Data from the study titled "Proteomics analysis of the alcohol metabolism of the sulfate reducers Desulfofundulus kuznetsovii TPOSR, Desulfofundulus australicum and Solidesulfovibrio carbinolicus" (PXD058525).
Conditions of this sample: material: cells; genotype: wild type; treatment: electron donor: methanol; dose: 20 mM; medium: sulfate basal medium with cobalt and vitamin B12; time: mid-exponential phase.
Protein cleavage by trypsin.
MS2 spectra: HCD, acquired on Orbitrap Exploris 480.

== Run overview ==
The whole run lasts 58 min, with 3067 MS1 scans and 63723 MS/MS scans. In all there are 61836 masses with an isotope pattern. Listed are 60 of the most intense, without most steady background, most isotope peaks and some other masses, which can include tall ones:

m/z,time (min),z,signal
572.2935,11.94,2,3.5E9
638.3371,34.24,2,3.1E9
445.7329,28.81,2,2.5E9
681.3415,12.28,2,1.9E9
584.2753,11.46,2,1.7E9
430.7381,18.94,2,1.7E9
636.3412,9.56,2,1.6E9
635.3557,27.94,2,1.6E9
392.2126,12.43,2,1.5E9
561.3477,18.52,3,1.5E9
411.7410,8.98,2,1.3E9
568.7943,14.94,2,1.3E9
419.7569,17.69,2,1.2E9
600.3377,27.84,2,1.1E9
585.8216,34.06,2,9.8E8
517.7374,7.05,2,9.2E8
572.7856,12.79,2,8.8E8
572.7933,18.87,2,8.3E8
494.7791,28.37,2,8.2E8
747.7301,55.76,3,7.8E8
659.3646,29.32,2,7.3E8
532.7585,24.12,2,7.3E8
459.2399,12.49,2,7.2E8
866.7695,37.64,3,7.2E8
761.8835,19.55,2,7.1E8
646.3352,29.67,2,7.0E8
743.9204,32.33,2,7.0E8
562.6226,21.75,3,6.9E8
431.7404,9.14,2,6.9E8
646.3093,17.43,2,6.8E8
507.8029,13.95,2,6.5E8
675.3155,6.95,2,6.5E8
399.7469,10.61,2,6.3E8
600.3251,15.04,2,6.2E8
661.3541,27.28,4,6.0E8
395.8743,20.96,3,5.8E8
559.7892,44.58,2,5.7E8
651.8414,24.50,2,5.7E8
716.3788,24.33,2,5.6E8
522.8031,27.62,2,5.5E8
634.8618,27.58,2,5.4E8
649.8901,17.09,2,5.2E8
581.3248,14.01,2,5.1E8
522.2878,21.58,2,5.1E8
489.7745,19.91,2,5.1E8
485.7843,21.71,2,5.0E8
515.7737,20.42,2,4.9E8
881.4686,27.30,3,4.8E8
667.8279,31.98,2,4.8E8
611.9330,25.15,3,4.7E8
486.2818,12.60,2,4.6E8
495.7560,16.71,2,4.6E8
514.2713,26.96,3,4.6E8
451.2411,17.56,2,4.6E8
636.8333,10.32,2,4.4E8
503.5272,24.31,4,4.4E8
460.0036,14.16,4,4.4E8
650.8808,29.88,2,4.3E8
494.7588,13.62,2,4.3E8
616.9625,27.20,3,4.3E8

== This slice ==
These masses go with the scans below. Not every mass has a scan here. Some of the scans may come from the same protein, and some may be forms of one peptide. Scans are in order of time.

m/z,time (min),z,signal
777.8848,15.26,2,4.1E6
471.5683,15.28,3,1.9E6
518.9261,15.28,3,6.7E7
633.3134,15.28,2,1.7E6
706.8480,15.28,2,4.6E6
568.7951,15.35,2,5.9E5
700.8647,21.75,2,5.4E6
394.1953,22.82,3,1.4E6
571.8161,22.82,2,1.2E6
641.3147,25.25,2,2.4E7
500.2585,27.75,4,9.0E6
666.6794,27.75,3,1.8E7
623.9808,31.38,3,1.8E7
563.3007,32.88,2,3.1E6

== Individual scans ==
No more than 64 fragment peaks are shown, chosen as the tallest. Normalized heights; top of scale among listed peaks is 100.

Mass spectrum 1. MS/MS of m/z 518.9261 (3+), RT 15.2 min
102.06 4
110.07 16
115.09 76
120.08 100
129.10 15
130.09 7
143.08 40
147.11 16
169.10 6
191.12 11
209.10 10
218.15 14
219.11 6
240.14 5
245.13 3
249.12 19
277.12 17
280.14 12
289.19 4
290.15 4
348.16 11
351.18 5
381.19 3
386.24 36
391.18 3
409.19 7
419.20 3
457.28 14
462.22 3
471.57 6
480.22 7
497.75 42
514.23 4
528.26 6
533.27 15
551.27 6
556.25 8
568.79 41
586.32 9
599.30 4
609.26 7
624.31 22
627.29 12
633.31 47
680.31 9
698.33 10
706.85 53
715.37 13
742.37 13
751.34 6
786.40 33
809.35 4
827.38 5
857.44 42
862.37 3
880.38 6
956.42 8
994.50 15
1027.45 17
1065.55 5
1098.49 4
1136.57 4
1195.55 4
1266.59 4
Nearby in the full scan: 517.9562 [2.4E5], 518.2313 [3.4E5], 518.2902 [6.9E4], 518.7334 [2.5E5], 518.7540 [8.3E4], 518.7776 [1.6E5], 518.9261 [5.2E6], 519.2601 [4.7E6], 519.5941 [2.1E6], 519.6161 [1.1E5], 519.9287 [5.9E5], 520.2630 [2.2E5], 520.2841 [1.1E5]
Leading candidate: AAFEAAHAAEEAPAAK
Confidence: almost certain, 99%
Fragment matches: imm E = 102.06 | imm H = 110.07 | a2 = 115.09 | imm F = 120.08 | y1-18 = 129.10 | y1-17 = 130.09 | b2 = 143.08 | y1 = 147.11 | int. AP = 169.10 | int. AF-28 = 191.12 | int. AH = 209.10 | y2 = 218.15 | int. AF = 219.11 | int. APA = 240.14 | int. FE-28 = 249.12 | int. FE = 277.12 | int. AAH = 280.14 | y3 = 289.19 | b3 = 290.15 | int. AFE = 348.16 | int. AAHA = 351.18 | y4 = 386.24 | int. EAAH = 409.19 | b4 = 419.20 | y5 = 457.28 | y14^3 = 471.57 | y10^2 = 497.75 | y11^2 = 533.27 | y12^2 = 568.79 | y6 = 586.32 | y13-18^2 = 624.31 | y13^2 = 633.31 | b7 = 698.33 | y14^2 = 706.85 | y7 = 715.37 | y15^2 = 742.37 | y8 = 786.40 | y9 = 857.44 | y10 = 994.50 | b11 = 1098.49 | y12 = 1136.57 | b13 = 1266.59

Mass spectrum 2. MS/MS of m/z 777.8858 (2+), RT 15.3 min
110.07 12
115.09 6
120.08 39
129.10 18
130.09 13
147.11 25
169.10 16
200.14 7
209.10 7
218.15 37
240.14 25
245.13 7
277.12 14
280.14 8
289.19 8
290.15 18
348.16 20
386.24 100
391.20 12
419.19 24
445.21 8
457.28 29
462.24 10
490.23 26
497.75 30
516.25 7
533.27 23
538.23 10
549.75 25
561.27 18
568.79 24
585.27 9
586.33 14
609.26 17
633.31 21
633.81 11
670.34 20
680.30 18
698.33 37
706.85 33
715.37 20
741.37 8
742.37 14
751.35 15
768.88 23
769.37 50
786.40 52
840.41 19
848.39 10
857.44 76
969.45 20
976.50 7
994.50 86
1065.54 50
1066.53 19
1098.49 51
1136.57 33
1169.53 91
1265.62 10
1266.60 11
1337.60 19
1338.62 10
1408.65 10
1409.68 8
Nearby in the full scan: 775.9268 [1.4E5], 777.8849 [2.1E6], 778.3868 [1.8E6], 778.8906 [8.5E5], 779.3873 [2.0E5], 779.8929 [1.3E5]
Same neutral mass as scan 1, in a different charge state and at about the same time. The peaks in common include that scan's y10, y10^2, y11^2, y12, y12^2, y13^2, y14^2 and y15^2.
Leading candidate: AAFEAAHAAEEAPAAK
Confidence: almost certain, 99%
Fragment matches: imm H = 110.07 | a2 = 115.09 | imm F = 120.08 | y1-18 = 129.10 | y1-17 = 130.09 | y1 = 147.11 | int. AP = 169.10 | y2-18 = 200.14 | int. AH = 209.10 | y2 = 218.15 | int. APA = 240.14 | int. FE = 277.12 | int. AAH = 280.14 | y3 = 289.19 | b3 = 290.15 | int. AFE = 348.16 | y4 = 386.24 | a4 = 391.20 | b4 = 419.19 | y5 = 457.28 | a5 = 462.24 | b5 = 490.23 | y10^2 = 497.75 | y11^2 = 533.27 | b11^2 = 549.75 | b6 = 561.27 | y12^2 = 568.79 | b12^2 = 585.27 | y6 = 586.33 | y13^2 = 633.31 | b13^2 = 633.81 | a7 = 670.34 | b7 = 698.33 | y14^2 = 706.85 | y7 = 715.37 | a8 = 741.37 | y15^2 = 742.37 | b8-18 = 751.35 | precursor-18^2 = 768.88 | b8 = 769.37 | y8 = 786.40 | b9 = 840.41 | y9 = 857.44 | b10 = 969.45 | y10-18 = 976.50 | y10 = 994.50 | y11 = 1065.54 | b11 = 1098.49 | y12 = 1136.57 | b12 = 1169.53 | y13 = 1265.62 | b13 = 1266.60 | b15 = 1408.65

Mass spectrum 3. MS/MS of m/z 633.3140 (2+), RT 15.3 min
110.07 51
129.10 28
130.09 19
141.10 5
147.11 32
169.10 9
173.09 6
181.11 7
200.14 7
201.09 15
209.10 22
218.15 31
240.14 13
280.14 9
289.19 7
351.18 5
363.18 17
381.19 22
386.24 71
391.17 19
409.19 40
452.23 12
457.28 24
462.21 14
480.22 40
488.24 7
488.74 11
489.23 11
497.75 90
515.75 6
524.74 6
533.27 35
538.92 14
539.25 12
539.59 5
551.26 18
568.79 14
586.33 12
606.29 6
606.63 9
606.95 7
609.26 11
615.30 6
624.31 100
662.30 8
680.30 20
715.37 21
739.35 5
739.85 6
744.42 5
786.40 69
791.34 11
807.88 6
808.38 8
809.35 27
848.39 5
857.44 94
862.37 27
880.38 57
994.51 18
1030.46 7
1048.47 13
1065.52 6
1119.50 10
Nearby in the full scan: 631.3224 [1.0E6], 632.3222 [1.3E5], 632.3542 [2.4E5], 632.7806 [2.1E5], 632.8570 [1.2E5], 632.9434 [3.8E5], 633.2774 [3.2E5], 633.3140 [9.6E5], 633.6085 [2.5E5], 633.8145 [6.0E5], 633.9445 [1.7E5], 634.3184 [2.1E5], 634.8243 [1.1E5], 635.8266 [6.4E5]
Compared with scan 1, the neutral mass is about 289.14 Da lighter. The two peak together, so the shorter may have broken off the longer in the ion source. Shared peaks include that scan's y6, y7, y8, y9, y10, y10^2, y11^2 and y12^2. Shifted by that mass: that scan's b7 to 409.19 (b4 here), b11 to 809.35 (b8 here).
Leading candidate: EAAHAAEEAPAAK
Confidence: almost certain, 99%
Fragment matches: imm H = 110.07 | y1-18 = 129.10 | y1-17 = 130.09 | int. AP-28 = 141.10 | y1 = 147.11 | int. AP = 169.10 | a2 = 173.09 | int. AH-28 = 181.11 | y2-18 = 200.14 | b2 = 201.09 | int. AH = 209.10 | y2 = 218.15 | int. APA = 240.14 | int. AAH = 280.14 | y3 = 289.19 | int. AAHA = 351.18 | a4 = 381.19 | y4 = 386.24 | b4-18 = 391.17 | b4 = 409.19 | a5 = 452.23 | y5 = 457.28 | b5-18 = 462.21 | b5 = 480.22 | b10^2 = 489.23 | y10^2 = 497.75 | b11^2 = 524.74 | y11^2 = 533.27 | b6 = 551.26 | y12^2 = 568.79 | y6 = 586.33 | precursor-18^2 = 624.31 | b7-18 = 662.30 | b7 = 680.30 | y7 = 715.37 | y8 = 786.40 | b8-18 = 791.34 | b8 = 809.35 | y9 = 857.44 | b9-18 = 862.37 | b9 = 880.38 | y10 = 994.51 | b11-18 = 1030.46 | b11 = 1048.47

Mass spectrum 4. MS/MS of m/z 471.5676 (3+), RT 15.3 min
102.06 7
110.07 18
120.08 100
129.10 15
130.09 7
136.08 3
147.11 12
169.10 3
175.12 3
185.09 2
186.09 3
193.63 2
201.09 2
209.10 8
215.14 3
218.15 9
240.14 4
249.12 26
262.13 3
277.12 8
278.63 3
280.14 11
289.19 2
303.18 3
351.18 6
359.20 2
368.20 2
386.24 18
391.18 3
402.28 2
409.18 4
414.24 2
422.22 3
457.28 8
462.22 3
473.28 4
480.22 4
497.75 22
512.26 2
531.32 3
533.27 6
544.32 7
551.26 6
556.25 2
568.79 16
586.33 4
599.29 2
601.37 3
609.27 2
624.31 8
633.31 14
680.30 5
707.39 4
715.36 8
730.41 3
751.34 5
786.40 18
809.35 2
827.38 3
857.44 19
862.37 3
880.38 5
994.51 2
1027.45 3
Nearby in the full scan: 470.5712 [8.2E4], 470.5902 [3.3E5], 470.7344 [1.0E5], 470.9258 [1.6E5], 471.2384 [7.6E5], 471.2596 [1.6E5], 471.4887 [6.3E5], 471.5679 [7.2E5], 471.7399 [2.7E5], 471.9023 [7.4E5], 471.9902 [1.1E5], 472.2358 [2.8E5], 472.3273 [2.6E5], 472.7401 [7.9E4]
Relative to scan 1, the neutral mass is about 142.08 Da lighter. The two peak together, so the shorter may have broken off the longer in the ion source. The peaks in common include scan 1's y7, y8, y9, y10, y10^2, y11^2, y12^2 and y13^2. Shifted by that mass: that scan's b4 to 277.12 (b2 here), b7 to 556.25 (b5 here).
Leading candidate: FEAAHAAEEAPAAK
Confidence: almost certain, 99%
Fragment matches: imm E = 102.06 | imm H = 110.07 | imm F = 120.08 | y1-18 = 129.10 | y1-17 = 130.09 | y1 = 147.11 | int. AP = 169.10 | y4^2 = 193.63 | int. EA = 201.09 | int. AH = 209.10 | y2 = 218.15 | int. APA = 240.14 | a2 = 249.12 | b2 = 277.12 | b5^2 = 278.63 | int. AAH = 280.14 | y3 = 289.19 | int. AAHA = 351.18 | y4 = 386.24 | int. EAAH = 409.18 | y5 = 457.28 | y10^2 = 497.75 | y11^2 = 533.27 | b5 = 556.25 | y12^2 = 568.79 | y6 = 586.33 | b6-18 = 609.27 | y13-18^2 = 624.31 | y13^2 = 633.31 | y7 = 715.36 | y8 = 786.40 | b8-18 = 809.35 | b8 = 827.38 | y9 = 857.44 | y10 = 994.51 | b10 = 1027.45

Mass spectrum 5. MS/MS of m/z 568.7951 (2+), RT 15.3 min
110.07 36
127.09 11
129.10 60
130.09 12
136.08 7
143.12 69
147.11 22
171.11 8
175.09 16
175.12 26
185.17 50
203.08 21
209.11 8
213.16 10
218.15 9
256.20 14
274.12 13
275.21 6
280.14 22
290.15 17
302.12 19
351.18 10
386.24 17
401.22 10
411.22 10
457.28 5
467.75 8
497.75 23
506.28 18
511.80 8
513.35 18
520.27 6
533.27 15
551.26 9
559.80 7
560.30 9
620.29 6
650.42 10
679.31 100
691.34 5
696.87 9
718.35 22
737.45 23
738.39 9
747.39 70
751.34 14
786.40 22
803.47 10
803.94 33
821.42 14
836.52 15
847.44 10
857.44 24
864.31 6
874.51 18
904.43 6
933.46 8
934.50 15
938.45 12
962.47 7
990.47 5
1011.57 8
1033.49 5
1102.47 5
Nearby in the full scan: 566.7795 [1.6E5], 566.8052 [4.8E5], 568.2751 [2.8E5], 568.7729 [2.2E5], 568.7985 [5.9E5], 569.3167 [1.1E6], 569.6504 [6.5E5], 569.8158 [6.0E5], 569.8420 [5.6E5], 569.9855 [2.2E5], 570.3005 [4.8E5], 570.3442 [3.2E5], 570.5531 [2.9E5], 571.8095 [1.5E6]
Against scan 3, this peptide measures about 129.04 Da lighter. Recurring here: that scan's y1, y2, y4, y5, y8, y9, y10^2 and y11^2. Moved by the same mass: that scan's b4 to 280.14 (b3 here), b5 to 351.18 (b4 here), b7 to 551.26 (b6 here), b9 to 751.34 (b8 here).
Leading candidate: AAHAAEEAPAAK
Confidence: almost certain, 99%
Fragment matches: imm H = 110.07 | y1-18 = 129.10 | y1-17 = 130.09 | y1 = 147.11 | y2 = 218.15 | b3 = 280.14 | b4 = 351.18 | y4 = 386.24 | y5 = 457.28 | y10^2 = 497.75 | y11^2 = 533.27 | b6 = 551.26 | precursor-18^2 = 559.80 | b8 = 751.34 | y8 = 786.40 | y9 = 857.44 | a11 = 962.47 | b11 = 990.47

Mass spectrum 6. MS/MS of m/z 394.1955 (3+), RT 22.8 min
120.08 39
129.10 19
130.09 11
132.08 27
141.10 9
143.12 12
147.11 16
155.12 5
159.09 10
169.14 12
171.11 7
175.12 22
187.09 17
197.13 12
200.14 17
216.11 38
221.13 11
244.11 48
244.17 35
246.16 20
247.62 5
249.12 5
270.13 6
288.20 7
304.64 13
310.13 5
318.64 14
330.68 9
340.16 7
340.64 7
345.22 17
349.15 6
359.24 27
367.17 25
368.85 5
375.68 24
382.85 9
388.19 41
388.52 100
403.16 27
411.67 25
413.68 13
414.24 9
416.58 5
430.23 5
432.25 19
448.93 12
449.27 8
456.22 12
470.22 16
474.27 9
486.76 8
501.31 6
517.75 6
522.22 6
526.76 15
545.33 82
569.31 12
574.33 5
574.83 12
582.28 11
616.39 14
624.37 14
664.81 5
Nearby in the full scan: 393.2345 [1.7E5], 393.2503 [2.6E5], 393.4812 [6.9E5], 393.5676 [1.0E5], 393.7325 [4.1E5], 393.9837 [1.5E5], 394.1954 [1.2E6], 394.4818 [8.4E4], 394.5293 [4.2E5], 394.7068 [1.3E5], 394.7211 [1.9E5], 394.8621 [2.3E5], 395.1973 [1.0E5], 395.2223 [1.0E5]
Leading candidate: QLLENADLAR plus a calcium ion in place of two protons (+37.947 Da), site not determined
Confidence: highly likely, 90%
Fragment matches: y1 = 175.12 | y2 = 246.16 | y3 = 359.24 | precursor-18^3 = 388.19 | precursor-17^3 = 388.52 | y7^2 = 413.68 | y8^2 = 470.22 | y4 = 474.27 | y9-18^2 = 517.75 | b4 = 522.22 | y9^2 = 526.76

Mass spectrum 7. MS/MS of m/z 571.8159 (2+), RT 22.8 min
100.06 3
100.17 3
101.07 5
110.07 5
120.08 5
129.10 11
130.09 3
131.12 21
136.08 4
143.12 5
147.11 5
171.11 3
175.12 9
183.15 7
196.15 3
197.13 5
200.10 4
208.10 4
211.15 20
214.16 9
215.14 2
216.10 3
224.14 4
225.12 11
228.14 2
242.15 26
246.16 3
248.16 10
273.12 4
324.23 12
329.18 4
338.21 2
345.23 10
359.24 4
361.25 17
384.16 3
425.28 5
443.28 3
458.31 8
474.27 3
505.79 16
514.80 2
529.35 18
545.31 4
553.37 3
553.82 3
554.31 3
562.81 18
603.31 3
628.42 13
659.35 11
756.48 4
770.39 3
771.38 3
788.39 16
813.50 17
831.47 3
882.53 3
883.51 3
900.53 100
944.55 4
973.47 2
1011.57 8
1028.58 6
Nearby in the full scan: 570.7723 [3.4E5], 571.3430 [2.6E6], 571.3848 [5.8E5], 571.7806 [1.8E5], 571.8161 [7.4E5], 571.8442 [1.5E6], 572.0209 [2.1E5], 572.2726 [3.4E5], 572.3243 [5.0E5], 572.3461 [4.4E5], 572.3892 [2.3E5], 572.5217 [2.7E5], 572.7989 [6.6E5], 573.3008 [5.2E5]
Relative to scan 6, this peptide measures about 37.95 Da lighter. The peaks in common include scan 6's y1, y2, y3 and y4.
Leading candidate: QLLENADLAR
Confidence: almost certain, 99%
Fragment matches: a1 = 101.07 | y1 = 175.12 | a2 = 214.16 | b2-18 = 224.14 | b2-17 = 225.12 | b2 = 242.15 | y2 = 246.16 | y3 = 359.24 | y4 = 474.27 | y5 = 545.31 | precursor-18^2 = 562.81 | y6 = 659.35 | y7-18 = 770.39 | y7 = 788.39
Another precursor seems to contribute: IQSGQVALGLR, charge 2, m/z 571.34; its peaks: b3 = 329.18 | y3 = 345.23 | y4 = 458.31 | y5 = 529.35 | y6 = 628.42 | y8 = 813.50 | y9 = 900.53 | y10 = 1028.58

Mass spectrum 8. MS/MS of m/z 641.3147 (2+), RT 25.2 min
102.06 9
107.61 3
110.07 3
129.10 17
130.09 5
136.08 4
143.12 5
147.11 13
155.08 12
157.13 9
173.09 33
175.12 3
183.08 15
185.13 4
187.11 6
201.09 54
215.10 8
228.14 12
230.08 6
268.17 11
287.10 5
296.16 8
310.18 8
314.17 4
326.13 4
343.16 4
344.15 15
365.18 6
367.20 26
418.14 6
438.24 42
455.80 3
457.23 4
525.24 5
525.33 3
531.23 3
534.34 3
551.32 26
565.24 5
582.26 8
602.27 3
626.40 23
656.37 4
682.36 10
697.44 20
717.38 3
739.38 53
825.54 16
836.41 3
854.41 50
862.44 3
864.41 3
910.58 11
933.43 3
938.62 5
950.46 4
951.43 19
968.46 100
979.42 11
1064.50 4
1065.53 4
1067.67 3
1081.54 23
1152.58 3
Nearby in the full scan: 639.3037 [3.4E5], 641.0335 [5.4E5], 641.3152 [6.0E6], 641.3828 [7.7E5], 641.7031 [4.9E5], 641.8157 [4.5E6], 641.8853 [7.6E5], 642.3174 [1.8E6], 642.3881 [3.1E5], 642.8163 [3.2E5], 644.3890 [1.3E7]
Leading candidate: EAINDGMIAGYK
Confidence: almost certain, 99%
Fragment matches: a1 = 102.06 | y1-18 = 129.10 | y1-17 = 130.09 | imm Y = 136.08 | y1 = 147.11 | int. AI-28 = 157.13 | a2 = 173.09 | b2-18 = 183.08 | int. AI = 185.13 | b2 = 201.09 | int. IN = 228.14 | int. ND = 230.08 | int. NDG = 287.10 | b3-18 = 296.16 | y2 = 310.18 | b3 = 314.17 | int. IND = 343.16 | y3 = 367.20 | int. NDGM = 418.14 | y4 = 438.24 | b5-18 = 525.24 | y5 = 551.32 | b6-18 = 582.26 | y6 = 682.36 | y7 = 739.38 | y8 = 854.41 | y9-17 = 951.43 | y9 = 968.46 | y10 = 1081.54 | y11 = 1152.58

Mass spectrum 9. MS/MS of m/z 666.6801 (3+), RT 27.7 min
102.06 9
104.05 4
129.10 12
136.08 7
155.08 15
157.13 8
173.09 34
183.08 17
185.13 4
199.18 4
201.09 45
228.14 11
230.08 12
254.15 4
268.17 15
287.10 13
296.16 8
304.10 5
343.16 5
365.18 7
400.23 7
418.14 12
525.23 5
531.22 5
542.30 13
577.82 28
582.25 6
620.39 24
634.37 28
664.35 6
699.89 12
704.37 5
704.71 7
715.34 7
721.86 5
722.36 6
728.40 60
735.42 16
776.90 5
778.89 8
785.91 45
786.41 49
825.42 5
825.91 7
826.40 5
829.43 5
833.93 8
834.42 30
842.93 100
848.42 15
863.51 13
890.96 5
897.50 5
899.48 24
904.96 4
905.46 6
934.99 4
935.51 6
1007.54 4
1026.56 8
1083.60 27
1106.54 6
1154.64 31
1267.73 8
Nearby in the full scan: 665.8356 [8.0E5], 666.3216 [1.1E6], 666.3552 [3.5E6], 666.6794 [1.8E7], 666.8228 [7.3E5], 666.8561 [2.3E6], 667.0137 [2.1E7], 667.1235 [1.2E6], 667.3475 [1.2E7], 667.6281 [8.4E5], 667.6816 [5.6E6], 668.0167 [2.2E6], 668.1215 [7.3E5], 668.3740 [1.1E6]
Relative to scan 8, the neutral mass is about 716.40 Da heavier. Shared peaks include that scan's b2. Shifted by that mass: scan 8's y1 to 863.51 (y7 here), y3 to 1083.60 (y9 here), y4 to 1154.64 (y10 here), y5 to 1267.73 (y11 here).
Leading candidate: EAINDGMIAGYKDGFLRK
Confidence: almost certain, 99%
Fragment matches: a1 = 102.06 | imm M = 104.05 | y1-18 = 129.10 | imm Y = 136.08 | int. AI-28 = 157.13 | a2 = 173.09 | b2-18 = 183.08 | int. AI = 185.13 | b2 = 201.09 | int. IN = 228.14 | int. ND = 230.08 | int. NDG = 287.10 | b3-18 = 296.16 | int. DGM = 304.10 | int. IND = 343.16 | int. NDGM = 418.14 | b5-18 = 525.23 | y9^2 = 542.30 | y10^2 = 577.82 | b6-18 = 582.25 | y5 = 620.39 | y11^2 = 634.37 | y12^2 = 699.89 | y13^2 = 728.40 | y6 = 735.42 | y14-18^2 = 776.90 | y14^2 = 785.91 | y14^2 13C = 786.41 | y15-18^2 = 833.93 | y15-17^2 = 834.42 | y15^2 = 842.93 | y7 = 863.51 | y16-17^2 = 890.96 | y16^2 = 899.48 | y17^2 = 934.99 | y9 = 1083.60 | y10 = 1154.64 | y11 = 1267.73

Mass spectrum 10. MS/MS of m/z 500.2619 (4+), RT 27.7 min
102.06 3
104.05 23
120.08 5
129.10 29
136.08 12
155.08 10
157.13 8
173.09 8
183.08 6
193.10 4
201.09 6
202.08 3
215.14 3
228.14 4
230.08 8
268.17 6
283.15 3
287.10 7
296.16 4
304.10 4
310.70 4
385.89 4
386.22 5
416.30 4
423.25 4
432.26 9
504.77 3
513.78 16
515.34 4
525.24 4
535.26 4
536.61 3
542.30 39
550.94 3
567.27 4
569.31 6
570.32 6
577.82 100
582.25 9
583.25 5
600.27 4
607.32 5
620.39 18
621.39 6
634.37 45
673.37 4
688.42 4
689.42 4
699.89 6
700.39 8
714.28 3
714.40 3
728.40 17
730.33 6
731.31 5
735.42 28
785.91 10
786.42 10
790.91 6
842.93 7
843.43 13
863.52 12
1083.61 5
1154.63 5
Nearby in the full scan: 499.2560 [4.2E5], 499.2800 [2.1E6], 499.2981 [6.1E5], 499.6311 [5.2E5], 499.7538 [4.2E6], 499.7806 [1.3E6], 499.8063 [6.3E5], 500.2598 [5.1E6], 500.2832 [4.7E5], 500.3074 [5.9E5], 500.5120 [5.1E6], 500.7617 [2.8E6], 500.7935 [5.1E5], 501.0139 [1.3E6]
Same neutral mass as scan 9, in a different charge state and at about the same time. The peaks in common include that scan's y9^2, y10, y10^2, y11^2, y12^2, y13^2, y14^2 and y15^2.
Leading candidate: EAINDGMIAGYKDGFLRK
Confidence: almost certain, 99%
Fragment matches: a1 = 102.06 | imm M = 104.05 | imm F = 120.08 | y1-18 = 129.10 | imm Y = 136.08 | a2 = 173.09 | b2-18 = 183.08 | b2 = 201.09 | int. ND-28 = 202.08 | int. IN = 228.14 | int. ND = 230.08 | int. NDG = 287.10 | b3-18 = 296.16 | int. DGM = 304.10 | y5^2 = 310.70 | y3 = 416.30 | y11^3 = 423.25 | y7^2 = 432.26 | b5-18 = 525.24 | y9^2 = 542.30 | y10-17^2 = 569.31 | y10^2 = 577.82 | b6-18 = 582.25 | b6 = 600.27 | y5 = 620.39 | y11^2 = 634.37 | y12^2 = 699.89 | y12^2 13C = 700.39 | b7-17 = 714.28 | y13^2 = 728.40 | b7 = 731.31 | y6 = 735.42 | y14^2 = 785.91 | y15^2 = 842.93 | y15^2 13C = 843.43 | y7 = 863.52 | y9 = 1083.61 | y10 = 1154.63

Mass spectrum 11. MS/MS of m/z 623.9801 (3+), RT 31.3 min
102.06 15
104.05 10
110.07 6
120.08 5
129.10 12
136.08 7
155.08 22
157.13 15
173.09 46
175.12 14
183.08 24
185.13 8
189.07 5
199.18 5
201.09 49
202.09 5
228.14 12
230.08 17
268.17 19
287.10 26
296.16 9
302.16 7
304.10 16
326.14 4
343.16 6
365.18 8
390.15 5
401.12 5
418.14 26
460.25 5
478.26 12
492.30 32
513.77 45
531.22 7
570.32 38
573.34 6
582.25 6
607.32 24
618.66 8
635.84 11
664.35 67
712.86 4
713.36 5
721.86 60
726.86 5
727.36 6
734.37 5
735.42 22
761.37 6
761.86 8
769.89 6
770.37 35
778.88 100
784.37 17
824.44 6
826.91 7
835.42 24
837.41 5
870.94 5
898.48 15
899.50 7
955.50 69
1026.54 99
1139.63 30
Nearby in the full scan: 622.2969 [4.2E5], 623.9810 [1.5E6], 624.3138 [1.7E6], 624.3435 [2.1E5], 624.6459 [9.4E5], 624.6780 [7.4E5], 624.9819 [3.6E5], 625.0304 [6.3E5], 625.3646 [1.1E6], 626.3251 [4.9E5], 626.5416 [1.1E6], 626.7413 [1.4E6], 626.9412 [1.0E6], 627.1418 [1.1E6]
Against scan 9, this peptide measures about 128.10 Da lighter. Recurring here: scan 9's b2. Moved by the same mass, divided by the ion's charge: scan 9's y5 to 492.30 (y4 here), y6 to 607.32 (y5 here), y7 to 735.42 (y6 here), y9 to 955.50 (y8 here), y9^2 to 478.26 (y8^2 here).
Leading candidate: EAINDGMIAGYKDGFLR
Confidence: almost certain, 99%
Fragment matches: a1 = 102.06 | imm M = 104.05 | imm F = 120.08 | imm Y = 136.08 | int. AI-28 = 157.13 | a2 = 173.09 | y1 = 175.12 | b2-18 = 183.08 | int. AI = 185.13 | int. GM = 189.07 | b2 = 201.09 | int. IN = 228.14 | int. ND = 230.08 | int. NDG = 287.10 | b3-18 = 296.16 | int. GMI = 302.16 | int. DGM = 304.10 | int. IND = 343.16 | int. NDGM = 418.14 | y8^2 = 478.26 | y4 = 492.30 | y9^2 = 513.77 | y10^2 = 570.32 | b6-18 = 582.25 | y5 = 607.32 | y11^2 = 635.84 | y12^2 = 664.35 | y13-18^2 = 712.86 | y13-18^2 13C = 713.36 | y13^2 = 721.86 | y6 = 735.42 | y14-18^2 = 769.89 | y14-17^2 = 770.37 | y14^2 = 778.88 | y15-17^2 = 826.91 | y15^2 = 835.42 | y16^2 = 870.94 | y7 = 898.48 | y8 = 955.50 | y9 = 1026.54 | y10 = 1139.63

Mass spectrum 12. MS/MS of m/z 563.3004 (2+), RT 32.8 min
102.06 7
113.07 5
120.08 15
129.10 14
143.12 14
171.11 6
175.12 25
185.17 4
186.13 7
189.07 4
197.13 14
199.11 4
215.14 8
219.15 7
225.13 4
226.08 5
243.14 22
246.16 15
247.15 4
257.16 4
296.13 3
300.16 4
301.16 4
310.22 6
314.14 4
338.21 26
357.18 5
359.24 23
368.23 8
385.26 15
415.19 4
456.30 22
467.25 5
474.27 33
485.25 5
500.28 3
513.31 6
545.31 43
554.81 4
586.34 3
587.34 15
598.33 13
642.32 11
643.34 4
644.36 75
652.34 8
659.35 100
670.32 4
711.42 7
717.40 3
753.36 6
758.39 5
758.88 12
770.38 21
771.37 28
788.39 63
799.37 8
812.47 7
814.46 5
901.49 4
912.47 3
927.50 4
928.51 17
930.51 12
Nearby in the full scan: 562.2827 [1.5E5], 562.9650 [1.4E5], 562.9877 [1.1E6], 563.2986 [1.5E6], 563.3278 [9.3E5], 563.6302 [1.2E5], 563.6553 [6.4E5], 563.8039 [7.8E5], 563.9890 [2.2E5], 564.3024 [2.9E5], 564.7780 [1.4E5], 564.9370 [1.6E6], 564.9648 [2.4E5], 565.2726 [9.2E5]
Relative to scan 7, this peptide measures about 17.03 Da lighter. The peaks in common include that scan's y1, y2, y3, y4, y5, y6 and y7. Moved by the same mass: that scan's b2 to 225.13.
Leading candidate: (-17.03)-QLLENADLAR
Confidence: almost certain, 99%
Fragment matches: imm E = 102.06 | y1 = 175.12 | a2 = 197.13 | int. LE-28 = 215.14 | b2 = 225.13 | int. LE = 243.14 | y2 = 246.16 | int. ADL = 300.16 | a3 = 310.22 | b3 = 338.21 | int. LEN = 357.18 | y3 = 359.24 | b4 = 467.25 | y4 = 474.27 | y5 = 545.31 | y6-17 = 642.32 | b6 = 652.34 | y6 = 659.35 | y7-18 = 770.38 | y7-17 = 771.37 | y7 = 788.39 | y8 = 901.49
Another precursor seems to contribute: GKDIVFVGGGIGMAPLR, charge 3, m/z 562.99; its peaks: b2 = 186.13 | y3 = 385.26 | y4 = 456.30 | b5 = 513.31 | y5 = 587.34 | y6 = 644.36 | y8 = 814.46 | y10 = 928.51 | b10 = 930.51

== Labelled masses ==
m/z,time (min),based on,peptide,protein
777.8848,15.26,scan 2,AAFEAAHAAEEAPAAK,Fumarate hydratase (A0A4P6HYZ6)
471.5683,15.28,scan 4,FEAAHAAEEAPAAK,Fumarate hydratase (A0A4P6HYZ6)
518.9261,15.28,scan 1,AAFEAAHAAEEAPAAK,Fumarate hydratase (A0A4P6HYZ6)
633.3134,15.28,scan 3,EAAHAAEEAPAAK,Fumarate hydratase (A0A4P6HYZ6)
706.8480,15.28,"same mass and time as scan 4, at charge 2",FEAAHAAEEAPAAK,Fumarate hydratase (A0A4P6HYZ6)
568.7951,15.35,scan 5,AAHAAEEAPAAK,Fumarate hydratase (A0A4P6HYZ6)
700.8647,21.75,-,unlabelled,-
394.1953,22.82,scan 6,"QLLENADLAR, carrying a calcium ion in place of two protons (+37.947 Da) at an undetermined site",Fumarate hydratase (A0A4P6HYZ6)
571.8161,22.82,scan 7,QLLENADLAR,Fumarate hydratase (A0A4P6HYZ6)
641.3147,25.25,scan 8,EAINDGMIAGYK,Fumarate hydratase (A0A4P6HYZ6)
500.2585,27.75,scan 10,EAINDGMIAGYKDGFLRK,Fumarate hydratase (A0A4P6HYZ6)
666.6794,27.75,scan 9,EAINDGMIAGYKDGFLRK,Fumarate hydratase (A0A4P6HYZ6)
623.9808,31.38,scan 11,EAINDGMIAGYKDGFLR,Fumarate hydratase (A0A4P6HYZ6)
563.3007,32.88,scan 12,(-17.03)-QLLENADLAR,Fumarate hydratase (A0A4P6HYZ6)

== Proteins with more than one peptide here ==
- Scans 1, 2, 3, 4, 5, 6, 7, 8, 9, 10, 11 and 12: 8 peptides of Fumarate hydratase (C3Y92_04755, A0A4P6HYZ6, Solidesulfovibrio carbinolicus). These scans cover residues 30-45, 50-59 and 91-108 of its 279 residues.